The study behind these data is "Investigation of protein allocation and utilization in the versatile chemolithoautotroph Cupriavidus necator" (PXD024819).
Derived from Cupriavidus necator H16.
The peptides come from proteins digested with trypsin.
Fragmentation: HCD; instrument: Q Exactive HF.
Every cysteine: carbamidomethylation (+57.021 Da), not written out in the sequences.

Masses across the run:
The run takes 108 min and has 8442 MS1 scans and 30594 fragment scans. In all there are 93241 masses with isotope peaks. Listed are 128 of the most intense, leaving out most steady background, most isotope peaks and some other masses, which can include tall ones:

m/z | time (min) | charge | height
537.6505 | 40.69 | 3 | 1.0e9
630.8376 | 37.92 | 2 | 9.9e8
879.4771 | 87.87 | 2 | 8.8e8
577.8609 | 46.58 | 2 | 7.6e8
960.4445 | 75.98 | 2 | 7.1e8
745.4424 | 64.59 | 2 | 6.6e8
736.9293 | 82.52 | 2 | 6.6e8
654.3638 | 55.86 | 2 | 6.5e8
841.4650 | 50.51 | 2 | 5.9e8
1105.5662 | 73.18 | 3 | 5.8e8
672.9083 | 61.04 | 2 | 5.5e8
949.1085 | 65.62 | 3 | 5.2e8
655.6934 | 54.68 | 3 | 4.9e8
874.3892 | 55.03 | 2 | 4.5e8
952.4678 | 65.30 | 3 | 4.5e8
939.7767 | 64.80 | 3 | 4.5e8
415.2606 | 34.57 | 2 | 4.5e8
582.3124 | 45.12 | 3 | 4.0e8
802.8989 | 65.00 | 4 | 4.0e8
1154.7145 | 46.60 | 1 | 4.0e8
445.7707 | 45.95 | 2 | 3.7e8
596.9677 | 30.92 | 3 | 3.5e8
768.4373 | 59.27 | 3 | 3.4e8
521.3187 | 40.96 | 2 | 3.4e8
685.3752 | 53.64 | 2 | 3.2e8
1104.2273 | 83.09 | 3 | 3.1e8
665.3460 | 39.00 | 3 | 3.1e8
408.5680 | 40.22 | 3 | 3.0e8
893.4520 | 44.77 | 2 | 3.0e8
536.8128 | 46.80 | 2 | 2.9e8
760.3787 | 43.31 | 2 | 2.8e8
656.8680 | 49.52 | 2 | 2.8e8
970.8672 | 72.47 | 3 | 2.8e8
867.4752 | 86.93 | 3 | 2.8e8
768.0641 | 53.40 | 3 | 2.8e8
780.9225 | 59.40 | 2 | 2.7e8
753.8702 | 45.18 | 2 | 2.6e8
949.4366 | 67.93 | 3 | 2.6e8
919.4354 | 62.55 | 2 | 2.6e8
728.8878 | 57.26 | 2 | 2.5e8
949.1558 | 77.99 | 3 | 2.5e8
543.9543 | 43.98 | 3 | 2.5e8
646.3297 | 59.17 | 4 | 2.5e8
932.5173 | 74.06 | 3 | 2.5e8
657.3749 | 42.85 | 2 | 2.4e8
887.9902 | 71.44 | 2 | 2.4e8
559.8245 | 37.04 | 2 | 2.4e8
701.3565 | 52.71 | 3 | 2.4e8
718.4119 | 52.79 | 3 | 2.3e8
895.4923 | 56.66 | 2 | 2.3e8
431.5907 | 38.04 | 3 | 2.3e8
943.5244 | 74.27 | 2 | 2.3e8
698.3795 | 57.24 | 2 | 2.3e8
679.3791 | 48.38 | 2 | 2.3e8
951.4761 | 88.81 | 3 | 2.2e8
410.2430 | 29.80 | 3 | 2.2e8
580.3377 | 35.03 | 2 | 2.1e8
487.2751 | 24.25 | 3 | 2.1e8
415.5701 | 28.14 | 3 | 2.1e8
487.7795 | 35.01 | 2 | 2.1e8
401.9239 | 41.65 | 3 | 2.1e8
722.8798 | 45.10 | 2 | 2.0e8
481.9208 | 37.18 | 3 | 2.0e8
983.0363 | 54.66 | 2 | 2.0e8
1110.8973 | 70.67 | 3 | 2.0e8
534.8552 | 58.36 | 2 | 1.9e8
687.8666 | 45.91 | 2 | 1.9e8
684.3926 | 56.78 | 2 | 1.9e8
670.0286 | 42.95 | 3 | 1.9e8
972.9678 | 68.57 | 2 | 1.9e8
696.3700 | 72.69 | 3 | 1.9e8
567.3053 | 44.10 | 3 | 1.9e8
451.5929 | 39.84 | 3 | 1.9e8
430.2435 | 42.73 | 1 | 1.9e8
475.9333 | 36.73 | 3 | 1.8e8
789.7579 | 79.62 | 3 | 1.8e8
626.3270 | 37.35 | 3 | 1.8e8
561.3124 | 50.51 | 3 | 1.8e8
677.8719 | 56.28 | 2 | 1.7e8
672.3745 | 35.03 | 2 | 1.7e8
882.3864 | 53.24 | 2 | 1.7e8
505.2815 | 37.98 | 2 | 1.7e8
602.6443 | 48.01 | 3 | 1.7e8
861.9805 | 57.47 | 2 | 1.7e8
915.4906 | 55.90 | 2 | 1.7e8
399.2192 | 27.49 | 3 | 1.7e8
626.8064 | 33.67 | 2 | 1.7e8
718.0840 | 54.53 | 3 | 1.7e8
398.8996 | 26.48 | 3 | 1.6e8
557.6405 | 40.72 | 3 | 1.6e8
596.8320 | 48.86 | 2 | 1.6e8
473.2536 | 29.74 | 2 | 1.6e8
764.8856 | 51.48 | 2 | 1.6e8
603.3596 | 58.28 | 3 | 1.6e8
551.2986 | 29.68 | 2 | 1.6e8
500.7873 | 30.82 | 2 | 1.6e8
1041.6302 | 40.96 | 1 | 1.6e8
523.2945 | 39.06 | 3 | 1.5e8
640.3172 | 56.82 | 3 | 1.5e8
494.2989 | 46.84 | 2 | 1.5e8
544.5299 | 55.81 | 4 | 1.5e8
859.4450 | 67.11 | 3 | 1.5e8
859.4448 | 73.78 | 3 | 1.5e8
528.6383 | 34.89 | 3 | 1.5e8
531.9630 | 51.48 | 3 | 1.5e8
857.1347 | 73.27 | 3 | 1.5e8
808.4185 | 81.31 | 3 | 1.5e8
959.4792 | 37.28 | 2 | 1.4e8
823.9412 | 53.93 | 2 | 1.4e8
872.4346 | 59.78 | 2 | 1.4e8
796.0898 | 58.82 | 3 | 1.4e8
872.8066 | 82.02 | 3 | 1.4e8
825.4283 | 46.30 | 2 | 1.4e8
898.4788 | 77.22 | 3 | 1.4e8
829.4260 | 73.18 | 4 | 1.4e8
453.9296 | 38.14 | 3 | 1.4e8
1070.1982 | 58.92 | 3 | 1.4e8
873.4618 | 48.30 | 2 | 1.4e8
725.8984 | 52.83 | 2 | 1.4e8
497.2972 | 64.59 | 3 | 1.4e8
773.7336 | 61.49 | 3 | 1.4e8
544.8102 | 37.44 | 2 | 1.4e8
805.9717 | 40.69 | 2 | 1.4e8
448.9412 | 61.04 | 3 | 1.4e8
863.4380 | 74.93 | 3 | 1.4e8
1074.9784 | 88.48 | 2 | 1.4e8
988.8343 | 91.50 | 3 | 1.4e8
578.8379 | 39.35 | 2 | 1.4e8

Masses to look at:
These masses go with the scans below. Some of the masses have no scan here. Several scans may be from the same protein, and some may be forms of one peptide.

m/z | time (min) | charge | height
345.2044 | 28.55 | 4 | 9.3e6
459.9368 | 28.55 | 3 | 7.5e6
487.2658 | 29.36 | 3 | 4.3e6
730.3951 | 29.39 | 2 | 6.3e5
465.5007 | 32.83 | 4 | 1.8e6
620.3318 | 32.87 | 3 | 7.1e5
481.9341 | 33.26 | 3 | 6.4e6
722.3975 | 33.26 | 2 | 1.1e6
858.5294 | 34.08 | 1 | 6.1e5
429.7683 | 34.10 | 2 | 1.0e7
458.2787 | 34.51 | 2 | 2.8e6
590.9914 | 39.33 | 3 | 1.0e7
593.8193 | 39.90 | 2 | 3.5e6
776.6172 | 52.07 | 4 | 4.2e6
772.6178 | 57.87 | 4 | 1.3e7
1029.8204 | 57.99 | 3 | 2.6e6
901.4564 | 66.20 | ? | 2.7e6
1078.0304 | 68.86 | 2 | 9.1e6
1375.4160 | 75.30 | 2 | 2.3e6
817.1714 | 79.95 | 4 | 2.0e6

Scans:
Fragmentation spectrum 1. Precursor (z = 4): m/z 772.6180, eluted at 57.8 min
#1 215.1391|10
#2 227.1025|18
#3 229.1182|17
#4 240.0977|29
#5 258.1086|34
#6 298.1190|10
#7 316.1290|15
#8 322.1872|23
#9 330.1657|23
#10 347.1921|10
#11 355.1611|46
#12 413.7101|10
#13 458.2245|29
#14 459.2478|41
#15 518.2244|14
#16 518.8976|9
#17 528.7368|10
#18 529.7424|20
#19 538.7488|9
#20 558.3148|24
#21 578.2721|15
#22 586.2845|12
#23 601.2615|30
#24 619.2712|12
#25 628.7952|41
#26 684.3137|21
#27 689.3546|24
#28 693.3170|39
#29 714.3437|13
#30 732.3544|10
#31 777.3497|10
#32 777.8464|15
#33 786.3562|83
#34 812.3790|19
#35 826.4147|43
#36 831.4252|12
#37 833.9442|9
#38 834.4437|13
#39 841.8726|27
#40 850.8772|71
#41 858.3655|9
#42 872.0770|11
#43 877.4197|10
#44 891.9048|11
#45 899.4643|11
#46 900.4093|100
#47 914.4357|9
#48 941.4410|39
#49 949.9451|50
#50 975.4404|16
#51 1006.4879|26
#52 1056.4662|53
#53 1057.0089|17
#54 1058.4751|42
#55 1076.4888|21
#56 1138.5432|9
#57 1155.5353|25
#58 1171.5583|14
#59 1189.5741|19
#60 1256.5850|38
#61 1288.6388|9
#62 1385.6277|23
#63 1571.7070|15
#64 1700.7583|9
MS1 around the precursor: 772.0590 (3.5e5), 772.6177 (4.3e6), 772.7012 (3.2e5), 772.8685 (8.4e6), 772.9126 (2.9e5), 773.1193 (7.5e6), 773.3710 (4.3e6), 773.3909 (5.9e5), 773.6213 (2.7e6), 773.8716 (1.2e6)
Assigned peaks:
ion	m/z
y2 +FR	322.1872
y3 +H	459.2478
y4 +V	558.3148
y5 +M	689.3546
y6 +H	826.4147
y6²⁺	413.7101
y7 +D	941.4410
y8 +D	1056.4662
y8²⁺	528.7368
y9 +V	1155.5353
y9²⁺	578.2721
y10 +T	1256.5850
y10²⁺	628.7952
y11 +E	1385.6277
y11²⁺	693.3170
y12 +W	1571.7070
y12²⁺	786.3562
y13 +E	1700.7583
y13²⁺	850.8772
y14²⁺ +V	900.4093
y15²⁺ +V	949.9451
y16²⁺ +L	1006.4879
y17²⁺ +T	1057.0089
y18²⁺ +Y	1138.5432
y21³⁺ +PEQ	877.4197
b3 +SIE	330.1657
b4 +Q	458.2245
b6 +PE	684.3137
b7 +Q	812.3790
b8 +Y	975.4404
b9 +T	1076.4888
b10 +L	1189.5741
b11 +V	1288.6388
y12-H2O²⁺	777.3497
y12-NH3²⁺	777.8464
y13-H2O²⁺	841.8726
y14-NH3²⁺	891.9048
b9-H2O	1058.4751
b10-H2O	1171.5583
int(TL)	215.1391
int(PE)	227.1025
int(VE)	229.1182
int(EQ-H2O)	240.0977
int(EQ)	258.1086
int(EW-H2O)	298.1190
int(EW)	316.1290
int(EQP)	355.1611
int(PEQY)	518.2244
int(PEQYT)	619.2712
int(PEQYTL)	732.3544
Possible peptides: {"SIEQPEQYTLVVEWETVDDHMVHFR": "99%"}

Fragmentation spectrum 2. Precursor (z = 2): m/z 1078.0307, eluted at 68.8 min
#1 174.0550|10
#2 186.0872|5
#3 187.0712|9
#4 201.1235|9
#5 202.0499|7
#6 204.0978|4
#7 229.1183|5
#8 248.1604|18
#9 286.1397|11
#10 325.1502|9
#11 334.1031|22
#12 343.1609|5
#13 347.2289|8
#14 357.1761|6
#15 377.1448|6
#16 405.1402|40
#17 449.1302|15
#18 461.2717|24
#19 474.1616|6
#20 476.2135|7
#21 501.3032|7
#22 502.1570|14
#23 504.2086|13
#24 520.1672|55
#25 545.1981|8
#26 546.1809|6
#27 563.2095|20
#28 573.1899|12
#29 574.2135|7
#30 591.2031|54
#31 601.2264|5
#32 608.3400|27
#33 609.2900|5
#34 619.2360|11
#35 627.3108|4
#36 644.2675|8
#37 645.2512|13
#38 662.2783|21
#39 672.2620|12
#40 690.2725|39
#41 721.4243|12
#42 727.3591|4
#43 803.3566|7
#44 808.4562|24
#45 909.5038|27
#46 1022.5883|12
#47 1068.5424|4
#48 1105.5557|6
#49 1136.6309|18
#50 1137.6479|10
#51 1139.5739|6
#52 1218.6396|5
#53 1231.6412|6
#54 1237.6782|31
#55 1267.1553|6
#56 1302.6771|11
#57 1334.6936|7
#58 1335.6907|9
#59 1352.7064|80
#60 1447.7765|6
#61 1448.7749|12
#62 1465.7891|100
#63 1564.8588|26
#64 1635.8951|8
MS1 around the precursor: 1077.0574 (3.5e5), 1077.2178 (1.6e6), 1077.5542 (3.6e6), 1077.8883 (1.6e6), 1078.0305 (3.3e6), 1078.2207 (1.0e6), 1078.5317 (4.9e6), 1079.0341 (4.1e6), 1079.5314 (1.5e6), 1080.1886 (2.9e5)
Assigned peaks: nothing assigned
Possible peptides: unassigned

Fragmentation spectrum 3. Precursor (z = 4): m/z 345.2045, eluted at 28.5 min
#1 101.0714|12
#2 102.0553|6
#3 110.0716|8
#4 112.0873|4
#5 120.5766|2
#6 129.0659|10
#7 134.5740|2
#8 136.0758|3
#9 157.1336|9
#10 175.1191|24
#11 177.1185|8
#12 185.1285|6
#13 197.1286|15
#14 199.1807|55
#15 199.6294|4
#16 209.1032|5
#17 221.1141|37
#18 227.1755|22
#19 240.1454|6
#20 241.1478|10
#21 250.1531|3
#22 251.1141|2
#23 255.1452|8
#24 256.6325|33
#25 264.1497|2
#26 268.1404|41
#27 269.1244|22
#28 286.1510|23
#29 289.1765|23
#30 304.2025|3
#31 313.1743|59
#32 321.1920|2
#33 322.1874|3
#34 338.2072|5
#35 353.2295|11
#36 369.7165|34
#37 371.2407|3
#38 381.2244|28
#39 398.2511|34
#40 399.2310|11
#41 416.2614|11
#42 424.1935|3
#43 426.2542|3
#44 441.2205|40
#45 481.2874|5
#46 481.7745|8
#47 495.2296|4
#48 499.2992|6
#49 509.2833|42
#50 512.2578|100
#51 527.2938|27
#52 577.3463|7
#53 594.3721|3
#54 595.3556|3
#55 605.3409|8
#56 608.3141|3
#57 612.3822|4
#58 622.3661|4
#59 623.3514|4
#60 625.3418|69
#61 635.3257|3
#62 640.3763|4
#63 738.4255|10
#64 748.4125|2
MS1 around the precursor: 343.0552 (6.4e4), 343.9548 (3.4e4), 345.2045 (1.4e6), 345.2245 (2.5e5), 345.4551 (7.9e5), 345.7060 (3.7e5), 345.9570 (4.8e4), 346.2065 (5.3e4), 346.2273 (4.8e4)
Assigned peaks:
ion	m/z
y1 +R	175.1191
y3 +HE	441.2205
y3²⁺	221.1141
y4 +A	512.2578
y4²⁺	256.6325
y5 +L	625.3418
y5²⁺	313.1743
y6 +I	738.4255
y6²⁺	369.7165
y7²⁺ +I	426.2542
b2 +ER	286.1510
b3 +L	399.2310
b4 +Q	527.2938
b4²⁺	264.1497
b5 +I	640.3763
y3-NH3	424.1935
y4-NH3	495.2296
y5-NH3	608.3141
y8-H2O²⁺	481.2874
y8-NH3²⁺	481.7745
b2-H2O	268.1404
b2-NH3	269.1244
b2-H2O²⁺	134.5740
b3-H2O	381.2244
b4-H2O	509.2833
b4-H2O²⁺	255.1452
b5-H2O	622.3661
b5-NH3	623.3514
a1	102.0553
a3	371.2407
a4	499.2992
a5	612.3822
int(LA-CO)	157.1336
int(LA)	185.1285
int(II-CO)	199.1807
int(AH)	209.1032
int(II)	227.1755
int(LAH)	322.1874
int(RLQ)	398.2511
Q immonium	101.0714
H immonium	110.0716
R-NH3 immonium	112.0873
Possible peptides: {"ERLQIILAHER": "99%"}

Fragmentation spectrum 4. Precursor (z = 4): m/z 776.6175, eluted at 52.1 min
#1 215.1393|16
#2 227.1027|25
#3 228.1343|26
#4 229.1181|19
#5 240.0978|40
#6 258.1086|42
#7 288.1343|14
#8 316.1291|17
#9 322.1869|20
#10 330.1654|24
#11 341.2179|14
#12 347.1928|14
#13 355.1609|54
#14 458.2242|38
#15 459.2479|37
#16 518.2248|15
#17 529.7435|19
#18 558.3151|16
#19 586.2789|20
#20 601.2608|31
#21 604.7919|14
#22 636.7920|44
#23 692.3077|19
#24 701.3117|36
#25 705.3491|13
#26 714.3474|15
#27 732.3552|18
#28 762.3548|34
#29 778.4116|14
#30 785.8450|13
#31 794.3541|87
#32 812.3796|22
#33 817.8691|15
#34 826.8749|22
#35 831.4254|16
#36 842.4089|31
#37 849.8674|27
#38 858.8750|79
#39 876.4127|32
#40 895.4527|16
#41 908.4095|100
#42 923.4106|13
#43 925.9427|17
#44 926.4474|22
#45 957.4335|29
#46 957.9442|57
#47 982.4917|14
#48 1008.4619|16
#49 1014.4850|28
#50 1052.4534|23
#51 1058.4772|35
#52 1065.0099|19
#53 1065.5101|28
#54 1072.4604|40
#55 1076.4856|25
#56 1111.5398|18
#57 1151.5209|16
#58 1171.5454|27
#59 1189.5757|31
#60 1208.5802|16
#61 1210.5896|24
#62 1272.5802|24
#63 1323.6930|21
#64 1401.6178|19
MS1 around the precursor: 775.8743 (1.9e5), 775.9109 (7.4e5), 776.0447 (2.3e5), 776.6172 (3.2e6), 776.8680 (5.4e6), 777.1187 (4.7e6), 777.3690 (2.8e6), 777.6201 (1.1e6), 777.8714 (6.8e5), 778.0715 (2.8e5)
Compared with scan 1, this peptide measures about 16.00 Da heavier. The peaks in common include scan 1's b3, b4, b7, b9, b10, y2, y3 and y4. Shifted by that mass: scan 1's y5 to 705.3491, y6 to 842.4089, y7 to 957.4335, y8 to 1072.4604, y10 to 1272.5802.
Assigned peaks:
ion	m/z
y2 +FR	322.1869
y3 +H	459.2479
y4 +V	558.3151
y5 +M[Oxidation]	705.3491
y6 +H	842.4089
y7 +D	957.4335
y8 +D	1072.4604
y10 +TV	1272.5802
y10²⁺	636.7920
y11 +E	1401.6178
y11²⁺	701.3117
y12²⁺ +W	794.3541
y13²⁺ +E	858.8750
y14²⁺ +V	908.4095
y15²⁺ +V	957.9442
y16²⁺ +L	1014.4850
y17²⁺ +T	1065.0099
b3 +SIE	330.1654
b4 +Q	458.2242
b7 +PEQ	812.3796
b9 +YT	1076.4856
b10 +L	1189.5757
y6-CH4SO	778.4116
y8-CH4SO	1008.4619
y10-CH4SO	1208.5802
y10-CH4SO²⁺	604.7919
y11-H2O²⁺	692.3077
y12-CH4SO²⁺	762.3548
y12-NH3²⁺	785.8450
y13-CH4SO²⁺	826.8749
y13-H2O²⁺	849.8674
y14-CH4SO²⁺	876.4127
y15-CH4SO²⁺	925.9427
y16-CH4SO²⁺	982.4917
b9-H2O	1058.4772
int(TL)	215.1393
int(PE)	227.1027
int(VE)	229.1181
int(EQ-H2O)	240.0978
int(EQ)	258.1086
int(EW-CO)	288.1343
int(EW)	316.1291
int(EQP)	355.1609
int(PEQY)	518.2248
int(PEQYTL)	732.3552
y15-CH4SO²⁺ 13C	926.4474
y17²⁺ 13C	1065.5101
Possible peptides: {"SIEQPEQYTLVVEWETVDDHM[Oxidation]VHFR": "99%"}

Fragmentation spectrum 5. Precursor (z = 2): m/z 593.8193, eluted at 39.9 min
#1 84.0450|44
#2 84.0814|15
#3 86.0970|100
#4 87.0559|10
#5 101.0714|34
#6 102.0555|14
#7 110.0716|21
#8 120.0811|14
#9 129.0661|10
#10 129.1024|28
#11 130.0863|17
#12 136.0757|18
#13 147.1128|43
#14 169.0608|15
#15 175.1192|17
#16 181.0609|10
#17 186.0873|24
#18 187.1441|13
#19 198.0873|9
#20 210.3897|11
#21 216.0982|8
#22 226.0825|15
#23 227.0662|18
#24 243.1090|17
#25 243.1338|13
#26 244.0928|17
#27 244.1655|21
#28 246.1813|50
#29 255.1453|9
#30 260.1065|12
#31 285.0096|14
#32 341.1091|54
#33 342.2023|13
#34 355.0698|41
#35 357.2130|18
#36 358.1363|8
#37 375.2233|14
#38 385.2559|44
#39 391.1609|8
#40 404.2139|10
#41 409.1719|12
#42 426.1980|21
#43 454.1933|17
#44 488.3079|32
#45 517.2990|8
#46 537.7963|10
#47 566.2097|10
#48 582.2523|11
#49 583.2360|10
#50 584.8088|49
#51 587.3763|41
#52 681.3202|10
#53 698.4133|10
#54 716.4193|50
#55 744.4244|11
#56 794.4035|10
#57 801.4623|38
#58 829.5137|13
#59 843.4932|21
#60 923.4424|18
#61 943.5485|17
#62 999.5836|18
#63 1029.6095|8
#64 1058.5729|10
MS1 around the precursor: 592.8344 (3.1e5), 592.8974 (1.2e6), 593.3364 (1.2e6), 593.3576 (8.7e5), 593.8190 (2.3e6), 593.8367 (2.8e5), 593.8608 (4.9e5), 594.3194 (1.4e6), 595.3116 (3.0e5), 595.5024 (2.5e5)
Assigned peaks:
ion	m/z
y1 +K	147.1128
y2 +V	246.1813
y3 +E	375.2233
y4 +L	488.3079
y5 +V	587.3763
y6 +E	716.4193
y8 +NL	943.5485
y9 +D	1058.5729
b2 +QD	244.0928
b3 +N	358.1363
y1-H2O	129.1024
y1-NH3	130.0863
y3-H2O	357.2130
y6-H2O	698.4133
b2-H2O	226.0825
b2-NH3	227.0662
b3-NH3	341.1091
b4-NH3	454.1933
b5-H2O	582.2523
b5-NH3	583.2360
b6-H2O	681.3202
b7-H2O	794.4035
b8-H2O	923.4424
a1	101.0714
a2	216.0982
precursor-H2O²⁺	584.8088
int(LE)	243.1338
int(LEV)	342.2023
E-H2O immonium	84.0450
K-NH3 immonium	84.0814
L/I immonium	86.0970
N immonium	87.0559
E immonium	102.0555
Possible peptides: {"QDNLEVLEVK": "99%"}

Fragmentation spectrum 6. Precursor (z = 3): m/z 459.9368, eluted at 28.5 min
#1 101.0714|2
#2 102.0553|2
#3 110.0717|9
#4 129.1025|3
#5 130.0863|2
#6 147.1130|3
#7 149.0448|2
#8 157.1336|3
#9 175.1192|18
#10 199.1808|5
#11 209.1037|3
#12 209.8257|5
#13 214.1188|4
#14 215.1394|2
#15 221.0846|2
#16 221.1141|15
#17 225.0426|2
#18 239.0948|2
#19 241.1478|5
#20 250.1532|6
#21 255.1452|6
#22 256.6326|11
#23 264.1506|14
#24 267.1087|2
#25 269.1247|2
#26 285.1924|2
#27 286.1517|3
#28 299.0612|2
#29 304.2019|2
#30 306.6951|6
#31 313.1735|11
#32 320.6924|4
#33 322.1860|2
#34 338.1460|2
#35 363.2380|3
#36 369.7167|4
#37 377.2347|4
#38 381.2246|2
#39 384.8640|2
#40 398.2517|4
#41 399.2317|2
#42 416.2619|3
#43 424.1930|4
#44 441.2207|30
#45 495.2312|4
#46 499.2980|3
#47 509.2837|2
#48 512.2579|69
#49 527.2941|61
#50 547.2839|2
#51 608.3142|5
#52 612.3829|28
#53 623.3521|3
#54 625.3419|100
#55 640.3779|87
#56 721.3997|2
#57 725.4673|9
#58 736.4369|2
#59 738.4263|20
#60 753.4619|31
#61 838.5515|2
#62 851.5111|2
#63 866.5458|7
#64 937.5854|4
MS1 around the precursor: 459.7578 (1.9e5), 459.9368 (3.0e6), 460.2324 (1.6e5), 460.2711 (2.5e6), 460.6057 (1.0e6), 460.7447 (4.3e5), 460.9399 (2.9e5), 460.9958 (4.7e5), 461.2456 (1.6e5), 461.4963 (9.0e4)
The same neutral mass as scan 3, at another charge and at about the same time. The peaks in common include scan 3's y3, y3²⁺, y4, y4²⁺, y5, y5²⁺, y6 and y6²⁺.
Assigned peaks:
ion	m/z
y1 +R	175.1192
y3 +HE	441.2207
y3²⁺	221.1141
y4 +A	512.2579
y4²⁺	256.6326
y5 +L	625.3419
y5²⁺	313.1735
y6 +I	738.4263
y6²⁺	369.7167
y7 +I	851.5111
b2 +ER	286.1517
b3 +L	399.2317
b4 +Q	527.2941
b4²⁺	264.1506
b5 +I	640.3779
b5²⁺	320.6924
b6 +I	753.4619
b6²⁺	377.2347
b7 +L	866.5458
b8 +A	937.5854
y3-NH3	424.1930
y4-NH3	495.2312
y5-NH3	608.3142
y6-NH3	721.3997
b2-NH3	269.1247
b3-H2O	381.2246
b4-H2O	509.2837
b4-H2O²⁺	255.1452
b5-NH3	623.3521
b6-NH3	736.4369
a1	102.0553
a4	499.2980
a5	612.3829
a6	725.4673
a7	838.5515
int(AH)	209.1037
int(HE)	267.1087
int(LAH)	322.1860
int(AHE)	338.1460
int(RLQ)	398.2517
Q immonium	101.0714
H immonium	110.0717
Possible peptides: {"ERLQIILAHER": "99%"}

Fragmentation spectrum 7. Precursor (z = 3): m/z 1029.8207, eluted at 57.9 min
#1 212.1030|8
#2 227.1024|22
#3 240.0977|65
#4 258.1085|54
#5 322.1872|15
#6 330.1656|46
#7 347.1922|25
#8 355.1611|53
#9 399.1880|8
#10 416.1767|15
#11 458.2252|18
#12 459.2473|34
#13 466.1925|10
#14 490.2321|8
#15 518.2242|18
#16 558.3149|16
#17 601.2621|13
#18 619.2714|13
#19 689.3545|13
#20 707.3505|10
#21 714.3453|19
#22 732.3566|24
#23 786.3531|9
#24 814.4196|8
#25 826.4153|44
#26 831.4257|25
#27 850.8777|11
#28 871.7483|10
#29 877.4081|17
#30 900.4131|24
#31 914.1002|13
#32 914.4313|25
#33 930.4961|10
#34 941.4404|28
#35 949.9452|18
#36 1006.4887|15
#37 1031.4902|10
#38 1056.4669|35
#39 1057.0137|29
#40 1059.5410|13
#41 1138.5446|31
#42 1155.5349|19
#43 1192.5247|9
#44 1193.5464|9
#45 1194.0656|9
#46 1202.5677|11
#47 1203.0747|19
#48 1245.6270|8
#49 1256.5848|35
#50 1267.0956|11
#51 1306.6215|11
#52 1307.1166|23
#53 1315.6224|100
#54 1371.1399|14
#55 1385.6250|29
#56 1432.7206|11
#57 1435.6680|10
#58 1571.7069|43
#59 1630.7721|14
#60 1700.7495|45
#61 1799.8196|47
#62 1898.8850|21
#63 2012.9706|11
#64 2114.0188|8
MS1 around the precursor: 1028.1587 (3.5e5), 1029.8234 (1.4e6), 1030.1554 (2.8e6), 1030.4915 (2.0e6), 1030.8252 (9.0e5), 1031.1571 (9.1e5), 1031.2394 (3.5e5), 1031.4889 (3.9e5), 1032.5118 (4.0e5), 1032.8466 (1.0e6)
The same neutral mass as scan 1, at another charge and at about the same time. The peaks in common include that scan's y12²⁺, y13, y13²⁺, y14²⁺, y15²⁺, y16²⁺, y17²⁺ and y18²⁺.
Assigned peaks:
ion	m/z
y2 +FR	322.1872
y3 +H	459.2473
y4 +V	558.3149
y5 +M	689.3545
y6 +H	826.4153
y7 +D	941.4404
y8 +D	1056.4669
y9 +V	1155.5349
y10 +T	1256.5848
y11 +E	1385.6250
y12 +W	1571.7069
y12²⁺	786.3531
y13 +E	1700.7495
y13²⁺	850.8777
y14 +V	1799.8196
y14²⁺	900.4131
y15 +V	1898.8850
y15²⁺	949.9452
y16²⁺ +L	1006.4887
y17²⁺ +T	1057.0137
y18²⁺ +Y	1138.5446
y19²⁺ +Q	1202.5677
y20²⁺ +E	1267.0956
y21²⁺ +P	1315.6224
b3 +SIE	330.1656
b4 +Q	458.2252
y19-NH3²⁺	1194.0656
y21-NH3²⁺	1307.1166
y22-NH3²⁺	1371.1399
y23-NH3²⁺	1435.6680
int(PE)	227.1024
int(EQ-H2O)	240.0977
int(EQ)	258.1085
int(EQP)	355.1611
int(PEQY)	518.2242
int(PEQYT)	619.2714
int(PEQYTL)	732.3566
y19²⁺ 13C	1203.0747
Possible peptides: {"SIEQPEQYTLVVEWETVDDHMVHFR": "99%"}

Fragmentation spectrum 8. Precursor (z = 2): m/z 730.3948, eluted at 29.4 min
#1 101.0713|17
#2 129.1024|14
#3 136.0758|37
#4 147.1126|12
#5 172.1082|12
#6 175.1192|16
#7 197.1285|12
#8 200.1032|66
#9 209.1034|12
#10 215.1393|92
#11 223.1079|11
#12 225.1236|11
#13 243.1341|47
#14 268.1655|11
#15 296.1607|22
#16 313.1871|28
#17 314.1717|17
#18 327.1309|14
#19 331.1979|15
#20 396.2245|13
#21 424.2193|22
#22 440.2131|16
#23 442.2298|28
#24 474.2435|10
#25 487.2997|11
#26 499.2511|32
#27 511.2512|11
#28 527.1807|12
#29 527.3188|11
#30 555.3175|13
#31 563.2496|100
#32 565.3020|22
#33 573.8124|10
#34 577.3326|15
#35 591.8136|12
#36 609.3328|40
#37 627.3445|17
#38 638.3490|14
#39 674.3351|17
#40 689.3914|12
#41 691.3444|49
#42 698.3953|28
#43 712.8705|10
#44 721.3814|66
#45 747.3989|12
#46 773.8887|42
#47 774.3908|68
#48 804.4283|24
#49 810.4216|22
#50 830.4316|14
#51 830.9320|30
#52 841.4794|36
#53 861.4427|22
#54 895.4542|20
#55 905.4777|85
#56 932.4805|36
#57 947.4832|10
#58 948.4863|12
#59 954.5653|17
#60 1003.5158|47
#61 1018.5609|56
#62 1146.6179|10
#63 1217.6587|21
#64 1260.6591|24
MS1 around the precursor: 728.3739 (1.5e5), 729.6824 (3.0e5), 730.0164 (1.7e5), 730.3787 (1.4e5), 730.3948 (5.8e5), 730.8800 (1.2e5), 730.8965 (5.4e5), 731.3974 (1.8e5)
Assigned peaks:
ion	m/z
y1 +K	147.1126
y5	563.2496
y6 +K	691.3444
y7 +I	804.4283
y8 +T	905.4777
y9 +L	1018.5609
y10 +Q	1146.6179
y10²⁺	573.8124
y11 +A	1217.6587
y11²⁺	609.3328
b2 +EI	243.1341
b3 +A	314.1717
b4 +Q	442.2298
b5 +L	555.3175
y1-H2O	129.1024
y5-CH4SO	499.2511
y6-CH4SO	627.3445
y8-CH4SO	841.4794
y9-CH4SO	954.5653
y10-NH3²⁺	565.3020
y11-CH4SO²⁺	577.3326
b2-H2O	225.1236
b3-H2O	296.1607
b4-H2O	424.2193
b6-H2O	638.3490
a2	215.1393
a5	527.3188
precursor-CH4SO²⁺	698.3953
int(AQ-CO)	172.1082
int(AQ)	200.1032
int(IAQ)	313.1871
Q immonium	101.0713
Possible peptides: {"EIAQLTIKPGM[Oxidation]DK": "95%"}
Probable second peptide in the scan: YSM[Oxidation]EISLEQAAHGHEAQIR (3+), giving y1 175.1192, y4 487.2997, b4 527.1807, y7 810.4216, y8 947.4832

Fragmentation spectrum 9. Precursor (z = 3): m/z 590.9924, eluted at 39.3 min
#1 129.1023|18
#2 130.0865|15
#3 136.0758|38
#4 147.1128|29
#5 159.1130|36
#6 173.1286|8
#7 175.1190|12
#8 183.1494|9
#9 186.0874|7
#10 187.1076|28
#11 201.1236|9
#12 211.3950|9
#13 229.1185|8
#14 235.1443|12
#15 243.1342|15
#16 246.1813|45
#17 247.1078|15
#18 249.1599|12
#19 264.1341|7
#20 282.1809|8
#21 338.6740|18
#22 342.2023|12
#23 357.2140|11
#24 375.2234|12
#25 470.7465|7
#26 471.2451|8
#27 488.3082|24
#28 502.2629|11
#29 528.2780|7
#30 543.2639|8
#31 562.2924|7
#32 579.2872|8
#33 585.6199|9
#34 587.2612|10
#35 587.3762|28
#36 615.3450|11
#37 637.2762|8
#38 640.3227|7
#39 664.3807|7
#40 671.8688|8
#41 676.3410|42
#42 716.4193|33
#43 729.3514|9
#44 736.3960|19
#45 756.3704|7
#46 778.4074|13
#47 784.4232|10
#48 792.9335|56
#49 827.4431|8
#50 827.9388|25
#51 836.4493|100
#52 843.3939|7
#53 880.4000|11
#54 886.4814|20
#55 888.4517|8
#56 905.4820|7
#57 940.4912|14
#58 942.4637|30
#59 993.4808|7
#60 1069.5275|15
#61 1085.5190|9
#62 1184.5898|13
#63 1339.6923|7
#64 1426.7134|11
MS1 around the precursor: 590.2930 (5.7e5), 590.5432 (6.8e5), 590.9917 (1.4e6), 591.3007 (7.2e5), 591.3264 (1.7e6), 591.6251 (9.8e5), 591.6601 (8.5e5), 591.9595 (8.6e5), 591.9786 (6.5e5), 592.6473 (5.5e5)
Relative to scan 5, the neutral mass is about 584.33 Da heavier. Recurring here: scan 5's y1, y2, y3, y4, y5 and y6. Moved by the same mass: scan 5's b3 to 942.4637 (b8 here).
Assigned peaks:
ion	m/z
y1 +K	147.1128
y2 +V	246.1813
y3 +E	375.2234
y4 +L	488.3082
y5 +V	587.3762
y6 +E	716.4193
y11²⁺	671.8688
y12²⁺ +E	736.3960
y13²⁺ +L	792.9335
y14²⁺ +S	836.4493
b2 +VS	187.1076
b8	942.4637
b9²⁺ +L	528.2780
b10 +E	1184.5898
y1-H2O	129.1023
y1-NH3	130.0865
y3-H2O	357.2140
y13-NH3²⁺	784.4232
y14-H2O²⁺	827.4431
y14-NH3²⁺	827.9388
b3-H2O	282.1809
a2	159.1130
int(SL-CO)	173.1286
int(SL)	201.1236
int(EV)	229.1185
int(LE)	243.1342
int(LEV)	342.2023
int(EVLE)	471.2451
Possible peptides: {"VSLERQDNLEVLEVK": "99%"}

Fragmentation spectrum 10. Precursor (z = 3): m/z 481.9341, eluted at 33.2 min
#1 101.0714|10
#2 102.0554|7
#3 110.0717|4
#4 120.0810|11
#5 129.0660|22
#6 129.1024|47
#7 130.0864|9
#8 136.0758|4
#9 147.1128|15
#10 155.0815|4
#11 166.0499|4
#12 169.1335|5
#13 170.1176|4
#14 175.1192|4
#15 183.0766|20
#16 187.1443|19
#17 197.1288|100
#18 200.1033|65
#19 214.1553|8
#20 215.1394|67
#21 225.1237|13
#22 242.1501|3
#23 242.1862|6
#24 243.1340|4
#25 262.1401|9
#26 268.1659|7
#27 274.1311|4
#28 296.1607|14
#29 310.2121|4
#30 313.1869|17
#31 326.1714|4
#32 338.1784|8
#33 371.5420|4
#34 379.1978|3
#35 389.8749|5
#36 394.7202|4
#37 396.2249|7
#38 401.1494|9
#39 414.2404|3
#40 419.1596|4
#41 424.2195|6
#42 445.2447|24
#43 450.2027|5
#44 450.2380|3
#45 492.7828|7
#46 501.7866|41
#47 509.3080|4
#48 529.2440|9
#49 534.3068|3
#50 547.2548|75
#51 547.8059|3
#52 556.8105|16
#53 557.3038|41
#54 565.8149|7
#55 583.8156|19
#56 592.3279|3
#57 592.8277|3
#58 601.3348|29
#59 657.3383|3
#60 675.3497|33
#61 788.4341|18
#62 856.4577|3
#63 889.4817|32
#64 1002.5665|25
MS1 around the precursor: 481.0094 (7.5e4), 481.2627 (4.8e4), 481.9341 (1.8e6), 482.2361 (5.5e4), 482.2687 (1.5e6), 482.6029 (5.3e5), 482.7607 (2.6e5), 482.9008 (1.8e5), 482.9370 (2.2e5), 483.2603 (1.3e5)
Against scan 8, this peptide measures about 15.99 Da lighter. The peaks in common include that scan's b2 and y1. Shifted by that mass: scan 8's y5 to 547.2548, y6 to 675.3497, y7 to 788.4341, y8 to 889.4817, y9 to 1002.5665.
Assigned peaks:
ion	m/z
y1 +K	147.1128
y2 +D	262.1401
y4 +GM	450.2027
y5 +P	547.2548
y5²⁺	274.1311
y6 +K	675.3497
y6²⁺	338.1784
y7 +I	788.4341
y7²⁺	394.7202
y8 +T	889.4817
y8²⁺	445.2447
y9 +L	1002.5665
y9²⁺	501.7866
y10²⁺ +Q	565.8149
y11²⁺ +A	601.3348
b2 +EI	243.1340
y1-H2O	129.1024
y1-NH3	130.0864
y5-H2O	529.2440
y6-H2O	657.3383
y9-H2O²⁺	492.7828
y10-H2O²⁺	556.8105
y10-NH3²⁺	557.3038
y11-H2O²⁺	592.3279
b2-H2O	225.1237
b3-H2O	296.1607
b4-H2O	424.2195
a1	102.0554
a2	215.1394
int(PG)	155.0815
int(AQ)	200.1033
int(QL-CO)	214.1553
int(QL)	242.1501
int(IK)	242.1862
int(IAQ)	313.1869
int(PGMD)	401.1494
Q immonium	101.0714
y11-H2O²⁺ 13C	592.8277
Possible peptides: {"EIAQLTIKPGMDK": "95%"}

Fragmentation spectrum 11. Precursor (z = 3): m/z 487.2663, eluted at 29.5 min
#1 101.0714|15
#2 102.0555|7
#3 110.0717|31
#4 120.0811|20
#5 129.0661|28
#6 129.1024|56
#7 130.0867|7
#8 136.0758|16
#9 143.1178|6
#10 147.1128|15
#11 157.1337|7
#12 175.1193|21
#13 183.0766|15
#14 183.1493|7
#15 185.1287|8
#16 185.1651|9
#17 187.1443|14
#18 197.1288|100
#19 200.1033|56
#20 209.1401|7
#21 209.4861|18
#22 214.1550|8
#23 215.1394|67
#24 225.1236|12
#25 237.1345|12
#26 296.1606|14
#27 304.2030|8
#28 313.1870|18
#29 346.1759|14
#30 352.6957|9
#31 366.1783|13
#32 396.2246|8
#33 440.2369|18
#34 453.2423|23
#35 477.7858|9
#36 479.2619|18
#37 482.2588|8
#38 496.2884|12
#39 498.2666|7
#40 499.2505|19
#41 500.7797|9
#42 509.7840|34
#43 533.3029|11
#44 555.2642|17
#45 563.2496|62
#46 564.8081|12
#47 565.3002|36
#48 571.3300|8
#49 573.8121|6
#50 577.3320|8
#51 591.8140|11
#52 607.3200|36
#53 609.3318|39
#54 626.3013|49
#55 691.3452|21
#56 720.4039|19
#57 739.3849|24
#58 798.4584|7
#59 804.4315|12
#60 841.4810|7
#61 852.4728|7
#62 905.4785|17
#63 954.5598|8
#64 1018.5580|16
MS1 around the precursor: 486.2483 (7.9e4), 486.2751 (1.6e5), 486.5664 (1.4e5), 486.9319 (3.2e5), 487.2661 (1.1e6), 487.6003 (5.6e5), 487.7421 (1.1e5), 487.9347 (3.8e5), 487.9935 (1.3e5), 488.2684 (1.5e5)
The same neutral mass as scan 8, in a different charge state and at about the same time. Shared peaks include that scan's y1, y5, y6, y7, y8, y9, y10²⁺ and y11²⁺.
Assigned peaks:
ion	m/z
y1 +K	147.1128
y5	563.2496
y6 +K	691.3452
y6²⁺	346.1759
y7 +I	804.4315
y8 +T	905.4785
y8²⁺	453.2423
y9 +L	1018.5580
y9²⁺	509.7840
y10²⁺ +Q	573.8121
y11²⁺ +A	609.3318
y1-H2O	129.1024
y1-NH3	130.0867
y5-CH4SO	499.2505
y8-CH4SO	841.4810
y9-CH4SO	954.5598
y9-CH4SO²⁺	477.7858
y9-H2O²⁺	500.7797
y10-H2O²⁺	564.8081
y10-NH3²⁺	565.3002
y11-CH4SO²⁺	577.3320
b2-H2O	225.1236
b3-H2O	296.1606
a1	102.0555
a2	215.1394
int(IAQ)	313.1870
Q immonium	101.0714
Possible peptides: {"EIAQLTIKPGM[Oxidation]DK": "95%"}
Probable second peptide in the scan: HVEIQILADQHR (3+), giving y1 175.1193, b2 237.1345, b3 366.1783, y3 440.2369, b4 479.2619, y4 555.2642, b5 607.3200, y5 626.3013, b6 720.4039, y6 739.3849, y7 852.4728

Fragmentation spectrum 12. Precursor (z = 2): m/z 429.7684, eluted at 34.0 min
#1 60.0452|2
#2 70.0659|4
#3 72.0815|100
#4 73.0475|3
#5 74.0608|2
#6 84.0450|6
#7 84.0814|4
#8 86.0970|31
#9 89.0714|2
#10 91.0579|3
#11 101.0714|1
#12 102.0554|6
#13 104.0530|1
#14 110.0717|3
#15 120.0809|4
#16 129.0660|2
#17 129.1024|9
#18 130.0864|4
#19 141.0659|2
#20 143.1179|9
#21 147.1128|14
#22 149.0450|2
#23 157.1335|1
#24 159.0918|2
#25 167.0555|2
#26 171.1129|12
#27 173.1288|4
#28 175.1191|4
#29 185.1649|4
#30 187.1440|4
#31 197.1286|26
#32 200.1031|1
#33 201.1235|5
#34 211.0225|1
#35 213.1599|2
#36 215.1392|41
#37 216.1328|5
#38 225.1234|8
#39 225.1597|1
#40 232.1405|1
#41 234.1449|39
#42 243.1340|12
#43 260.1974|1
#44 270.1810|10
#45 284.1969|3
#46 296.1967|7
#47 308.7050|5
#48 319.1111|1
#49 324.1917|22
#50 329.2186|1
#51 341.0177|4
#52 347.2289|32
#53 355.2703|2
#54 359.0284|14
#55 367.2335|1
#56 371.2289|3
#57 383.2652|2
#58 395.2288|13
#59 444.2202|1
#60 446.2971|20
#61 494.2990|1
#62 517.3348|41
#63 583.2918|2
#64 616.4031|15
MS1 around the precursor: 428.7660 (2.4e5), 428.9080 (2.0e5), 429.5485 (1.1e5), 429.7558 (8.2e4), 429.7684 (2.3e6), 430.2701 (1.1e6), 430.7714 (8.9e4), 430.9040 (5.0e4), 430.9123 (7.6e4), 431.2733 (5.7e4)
Assigned peaks:
ion	m/z
y1 +K	147.1128
y2 +S	234.1449
y3 +I	347.2289
y4 +V	446.2971
y5 +A	517.3348
y6 +V	616.4031
y6²⁺	308.7050
b2 +EL	243.1340
y1-H2O	129.1024
y1-NH3	130.0864
y2-H2O	216.1328
y3-H2O	329.2186
b2-H2O	225.1234
b3-H2O	324.1917
b4-H2O	395.2288
b5-H2O	494.2990
a1	102.0554
a2	215.1392
int(VA-CO)	143.1179
int(VA)	171.1129
int(IS-CO)	173.1288
int(LV-CO)	185.1649
int(IS)	201.1235
int(LV)	213.1599
int(VAV)	270.1810
int(LVA)	284.1969
int(AVIS)	371.2289
int(LVAV)	383.2652
S immonium	60.0452
V immonium	72.0815
E-H2O immonium	84.0450
K-NH3 immonium	84.0814
L/I immonium	86.0970
Possible peptides: {"ELVAVISK": "99%"}

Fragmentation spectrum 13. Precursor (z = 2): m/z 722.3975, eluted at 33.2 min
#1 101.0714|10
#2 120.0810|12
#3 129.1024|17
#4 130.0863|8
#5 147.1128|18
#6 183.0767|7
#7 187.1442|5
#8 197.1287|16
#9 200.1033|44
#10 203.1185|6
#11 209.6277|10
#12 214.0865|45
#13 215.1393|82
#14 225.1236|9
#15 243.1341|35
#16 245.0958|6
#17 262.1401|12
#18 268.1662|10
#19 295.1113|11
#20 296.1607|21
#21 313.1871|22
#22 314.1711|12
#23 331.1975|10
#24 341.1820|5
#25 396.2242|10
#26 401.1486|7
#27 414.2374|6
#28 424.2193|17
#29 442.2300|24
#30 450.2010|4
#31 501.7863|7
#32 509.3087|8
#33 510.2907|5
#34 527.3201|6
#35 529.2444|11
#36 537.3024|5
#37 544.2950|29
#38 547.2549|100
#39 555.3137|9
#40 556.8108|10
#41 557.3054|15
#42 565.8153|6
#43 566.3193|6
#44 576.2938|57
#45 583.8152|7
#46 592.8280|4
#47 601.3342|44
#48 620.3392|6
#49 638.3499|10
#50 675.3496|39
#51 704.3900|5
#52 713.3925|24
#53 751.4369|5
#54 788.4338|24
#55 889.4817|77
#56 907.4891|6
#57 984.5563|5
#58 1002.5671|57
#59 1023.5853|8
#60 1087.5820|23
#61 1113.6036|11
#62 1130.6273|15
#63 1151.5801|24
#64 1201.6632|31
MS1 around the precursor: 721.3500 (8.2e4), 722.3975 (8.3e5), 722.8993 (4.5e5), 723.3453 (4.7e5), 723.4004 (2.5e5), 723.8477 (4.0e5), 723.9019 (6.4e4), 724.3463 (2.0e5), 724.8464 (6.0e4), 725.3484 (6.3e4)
The same neutral mass as scan 10, in a different charge state and at about the same time. Shared peaks include scan 10's y5, y6, y7, y8, y9, y9²⁺, y10²⁺ and y11²⁺.
Assigned peaks:
ion	m/z
y1 +K	147.1128
y2 +D	262.1401
y4 +GM	450.2010
y5 +P	547.2549
y6 +K	675.3496
y7 +I	788.4338
y8 +T	889.4817
y9 +L	1002.5671
y9²⁺	501.7863
y10 +Q	1130.6273
y10²⁺	565.8153
y11 +A	1201.6632
y11²⁺	601.3342
b2 +EI	243.1341
b3 +A	314.1711
b4 +Q	442.2300
b5 +L	555.3137
y1-H2O	129.1024
y1-NH3	130.0863
y5-H2O	529.2444
y9-H2O	984.5563
y10-NH3	1113.6036
y10-H2O²⁺	556.8108
y10-NH3²⁺	557.3054
b2-H2O	225.1236
b3-H2O	296.1607
b4-H2O	424.2193
b5-H2O	537.3024
b6-H2O	638.3499
b7-H2O	751.4369
a2	215.1393
a4	414.2374
a5	527.3201
precursor-H2O²⁺	713.3925
int(AQ)	200.1033
int(IAQ)	313.1871
int(PGMD)	401.1486
Q immonium	101.0714
y10²⁺ 13C	566.3193
Possible peptides: {"EIAQLTIKPGMDK": "95%"}

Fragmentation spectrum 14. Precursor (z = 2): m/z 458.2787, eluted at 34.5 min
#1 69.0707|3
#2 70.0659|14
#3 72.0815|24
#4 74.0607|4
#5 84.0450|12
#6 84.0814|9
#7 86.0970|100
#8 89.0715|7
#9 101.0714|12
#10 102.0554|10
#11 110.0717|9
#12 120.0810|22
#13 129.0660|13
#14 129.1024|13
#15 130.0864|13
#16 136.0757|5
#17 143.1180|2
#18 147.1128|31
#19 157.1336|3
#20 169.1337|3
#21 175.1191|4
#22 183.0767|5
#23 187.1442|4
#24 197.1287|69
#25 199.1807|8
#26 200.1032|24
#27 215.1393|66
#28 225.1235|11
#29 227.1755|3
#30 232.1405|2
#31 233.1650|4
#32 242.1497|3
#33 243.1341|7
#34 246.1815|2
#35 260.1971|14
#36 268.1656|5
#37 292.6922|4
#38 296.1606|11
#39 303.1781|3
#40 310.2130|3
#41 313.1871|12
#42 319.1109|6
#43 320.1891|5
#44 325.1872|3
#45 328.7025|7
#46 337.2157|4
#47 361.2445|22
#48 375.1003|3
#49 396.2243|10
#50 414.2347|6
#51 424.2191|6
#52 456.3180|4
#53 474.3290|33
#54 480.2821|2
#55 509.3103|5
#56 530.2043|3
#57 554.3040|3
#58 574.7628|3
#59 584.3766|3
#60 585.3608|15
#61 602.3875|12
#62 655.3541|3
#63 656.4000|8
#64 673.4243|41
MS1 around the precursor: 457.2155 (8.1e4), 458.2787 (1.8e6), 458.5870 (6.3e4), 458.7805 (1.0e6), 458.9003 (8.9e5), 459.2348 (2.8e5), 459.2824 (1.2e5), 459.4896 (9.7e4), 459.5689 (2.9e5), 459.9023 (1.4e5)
Compared with scan 13, this peptide measures about 528.24 Da lighter. Recurring here: that scan's b2 and y1. Shifted by that mass: that scan's y7 to 260.1971 (y2 here), y8 to 361.2445 (y3 here), y9 to 474.3290 (y4 here), y10 to 602.3875 (y5 here), y11 to 673.4243 (y6 here).
Assigned peaks:
ion	m/z
y1 +K	147.1128
y2 +I	260.1971
y3 +T	361.2445
y4 +L	474.3290
y5 +Q	602.3875
y6 +A	673.4243
y6²⁺	337.2157
b2 +EI	243.1341
y1-H2O	129.1024
y1-NH3	130.0864
y4-H2O	456.3180
y5-H2O	584.3766
y5-NH3	585.3608
y5-H2O²⁺	292.6922
y6-NH3	656.4000
y6-NH3²⁺	328.7025
b2-H2O	225.1235
b3-H2O	296.1606
b4-H2O	424.2191
a1	102.0554
a2	215.1393
int(AQ)	200.1032
int(QL)	242.1497
int(IAQ)	313.1871
int(AQLT)	414.2347
T immonium	74.0607
E-H2O immonium	84.0450
K-NH3 immonium	84.0814
L/I immonium	86.0970
Q immonium	101.0714
Possible peptides: {"EIAQLTIK": "90%", "EIAQITIK": "5%"}

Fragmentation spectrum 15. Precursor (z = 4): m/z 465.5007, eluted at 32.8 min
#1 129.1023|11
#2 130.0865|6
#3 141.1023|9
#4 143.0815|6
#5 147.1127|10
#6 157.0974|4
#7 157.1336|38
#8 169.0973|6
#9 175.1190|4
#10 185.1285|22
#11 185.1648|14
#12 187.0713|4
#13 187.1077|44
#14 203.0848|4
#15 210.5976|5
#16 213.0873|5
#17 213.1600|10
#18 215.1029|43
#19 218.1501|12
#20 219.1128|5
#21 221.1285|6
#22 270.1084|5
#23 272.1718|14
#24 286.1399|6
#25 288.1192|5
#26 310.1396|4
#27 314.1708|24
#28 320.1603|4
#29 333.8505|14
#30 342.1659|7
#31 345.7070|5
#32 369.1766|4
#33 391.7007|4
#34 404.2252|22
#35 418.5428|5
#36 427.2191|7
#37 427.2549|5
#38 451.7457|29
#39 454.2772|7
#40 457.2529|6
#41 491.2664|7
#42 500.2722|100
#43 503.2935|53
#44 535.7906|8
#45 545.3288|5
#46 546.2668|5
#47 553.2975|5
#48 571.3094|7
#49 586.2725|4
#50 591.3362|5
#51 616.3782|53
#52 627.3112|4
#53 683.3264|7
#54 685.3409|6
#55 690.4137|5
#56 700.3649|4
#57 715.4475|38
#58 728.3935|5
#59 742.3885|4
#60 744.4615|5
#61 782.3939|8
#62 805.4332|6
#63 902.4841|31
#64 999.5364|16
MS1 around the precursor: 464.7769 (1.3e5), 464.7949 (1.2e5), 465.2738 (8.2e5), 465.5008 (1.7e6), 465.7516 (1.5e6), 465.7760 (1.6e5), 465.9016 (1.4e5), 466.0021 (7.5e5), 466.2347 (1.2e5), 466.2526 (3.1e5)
Assigned peaks:
ion	m/z
y1 +K	147.1127
y2 +A	218.1501
y4 +HV	454.2772
y5 +H	591.3362
y6²⁺ +V	345.7070
y7 +D	805.4332
y8 +P	902.4841
y8²⁺	451.7457
y9 +P	999.5364
y9²⁺	500.2722
y9³⁺	333.8505
y10²⁺ +A	535.7906
b2 +AL	185.1285
b6	571.3094
y1-H2O	129.1023
y1-NH3	130.0865
y9-H2O²⁺	491.2664
b6-H2O	553.2975
b7-H2O	700.3649
a2	157.1336
int(AP-CO)	141.1023
int(AA)	143.0815
int(VG)	157.0974
int(AP)	169.0973
int(LV-CO)	185.1648
int(GE)	187.0713
int(DV-CO)	187.1077
int(PD)	213.0873
int(LV)	213.1600
int(DV)	215.1029
int(FA)	219.1128
int(GET-H2O)	270.1084
int(VGE)	286.1399
int(GET)	288.1192
int(PPD)	310.1396
int(TFA)	320.1603
int(PPDVH)	546.2668
int(PDVHH)	586.2725
int(PPDVHH)	683.3264
int(PDVHHV)	685.3409
Possible peptides: {"ALVGETFAAPPDVHHVAK": "99%"}

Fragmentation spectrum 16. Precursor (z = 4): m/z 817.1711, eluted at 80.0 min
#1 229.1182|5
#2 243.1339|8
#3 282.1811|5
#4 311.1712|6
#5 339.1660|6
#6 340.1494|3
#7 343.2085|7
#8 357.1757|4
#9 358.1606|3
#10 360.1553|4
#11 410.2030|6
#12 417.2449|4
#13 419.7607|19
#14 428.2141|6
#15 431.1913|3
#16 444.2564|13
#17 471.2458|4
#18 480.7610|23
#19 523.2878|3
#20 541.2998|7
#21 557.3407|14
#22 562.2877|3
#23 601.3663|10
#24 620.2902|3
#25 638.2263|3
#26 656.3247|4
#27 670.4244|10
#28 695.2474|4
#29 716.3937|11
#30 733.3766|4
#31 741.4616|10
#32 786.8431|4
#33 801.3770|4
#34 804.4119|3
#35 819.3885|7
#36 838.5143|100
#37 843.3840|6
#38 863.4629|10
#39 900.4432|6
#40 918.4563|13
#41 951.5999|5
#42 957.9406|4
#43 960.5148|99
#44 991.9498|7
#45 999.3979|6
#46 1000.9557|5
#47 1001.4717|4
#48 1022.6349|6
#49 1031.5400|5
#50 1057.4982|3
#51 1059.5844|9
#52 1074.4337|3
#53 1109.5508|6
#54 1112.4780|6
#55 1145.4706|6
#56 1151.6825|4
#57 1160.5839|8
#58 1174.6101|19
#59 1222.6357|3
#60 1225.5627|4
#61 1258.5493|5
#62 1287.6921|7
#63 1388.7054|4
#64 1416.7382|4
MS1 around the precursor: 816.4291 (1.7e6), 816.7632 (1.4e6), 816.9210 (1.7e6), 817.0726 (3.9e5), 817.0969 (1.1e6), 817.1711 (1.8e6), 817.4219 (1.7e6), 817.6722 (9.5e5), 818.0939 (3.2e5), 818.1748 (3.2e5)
Assigned peaks: nothing assigned
Possible peptides: no confident match
A peptide near this m/z would explain some peaks: EAGVAIDYVLEIDVPFDAIIER (3+), giving b4 357.1757, y3 417.2449, b5 428.2141, b6 541.2998, y5 601.3663, b7 656.3247, y6 716.3937, b8 819.3885, y7 863.4629, b9 918.4563, y8 960.5148, b10 1031.5400, y9 1059.5844, b11 1160.5839, y10 1174.6101, y11 1287.6921, y12 1416.7382

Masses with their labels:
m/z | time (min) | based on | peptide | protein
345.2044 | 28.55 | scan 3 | ERLQIILAHER | minE
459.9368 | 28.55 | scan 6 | ERLQIILAHER | minE
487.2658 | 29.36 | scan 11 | EIAQLTIKPGM[Oxidation]DK | Antibiotic biosynthesis monooxygenase (Q0K262)
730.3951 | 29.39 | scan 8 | EIAQLTIKPGM[Oxidation]DK | Antibiotic biosynthesis monooxygenase (Q0K262)
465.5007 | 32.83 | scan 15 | ALVGETFAAPPDVHHVAK | Antibiotic biosynthesis monooxygenase (Q0K262)
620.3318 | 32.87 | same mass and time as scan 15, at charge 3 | ALVGETFAAPPDVHHVAK | Antibiotic biosynthesis monooxygenase (Q0K262)
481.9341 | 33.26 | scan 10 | EIAQLTIKPGMDK | Antibiotic biosynthesis monooxygenase (Q0K262)
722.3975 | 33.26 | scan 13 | EIAQLTIKPGMDK | Antibiotic biosynthesis monooxygenase (Q0K262)
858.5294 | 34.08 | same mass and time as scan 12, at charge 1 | ELVAVISK | minE
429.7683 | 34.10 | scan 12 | ELVAVISK | minE
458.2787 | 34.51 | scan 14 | EIAQLTIK | Antibiotic biosynthesis monooxygenase (Q0K262)
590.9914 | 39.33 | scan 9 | VSLERQDNLEVLEVK | minE
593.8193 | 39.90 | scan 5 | QDNLEVLEVK | minE
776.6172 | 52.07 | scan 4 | SIEQPEQYTLVVEWETVDDHM[Oxidation]VHFR | Antibiotic biosynthesis monooxygenase (Q0K262)
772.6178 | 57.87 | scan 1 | SIEQPEQYTLVVEWETVDDHMVHFR | Antibiotic biosynthesis monooxygenase (Q0K262)
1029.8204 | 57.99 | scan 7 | SIEQPEQYTLVVEWETVDDHMVHFR | Antibiotic biosynthesis monooxygenase (Q0K262)
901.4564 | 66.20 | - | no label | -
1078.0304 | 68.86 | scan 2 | no label | -
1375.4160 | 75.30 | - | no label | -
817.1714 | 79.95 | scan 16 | no label | -

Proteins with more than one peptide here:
- Scans 1, 4, 7, 8, 10, 11, 13, 14 and 15: 4 peptides of Antibiotic biosynthesis monooxygenase (H16_B1121, Q0K262). These scans cover residues 4-16, 43-67 and 77-94 of its 96 residues.
- Scans 3, 5, 6, 9 and 12: 4 peptides of Cell division topological specificity factor (minE, Q0KFI5). These scans cover residues 20-30, 46-53 and 64-78 of its 84 residues.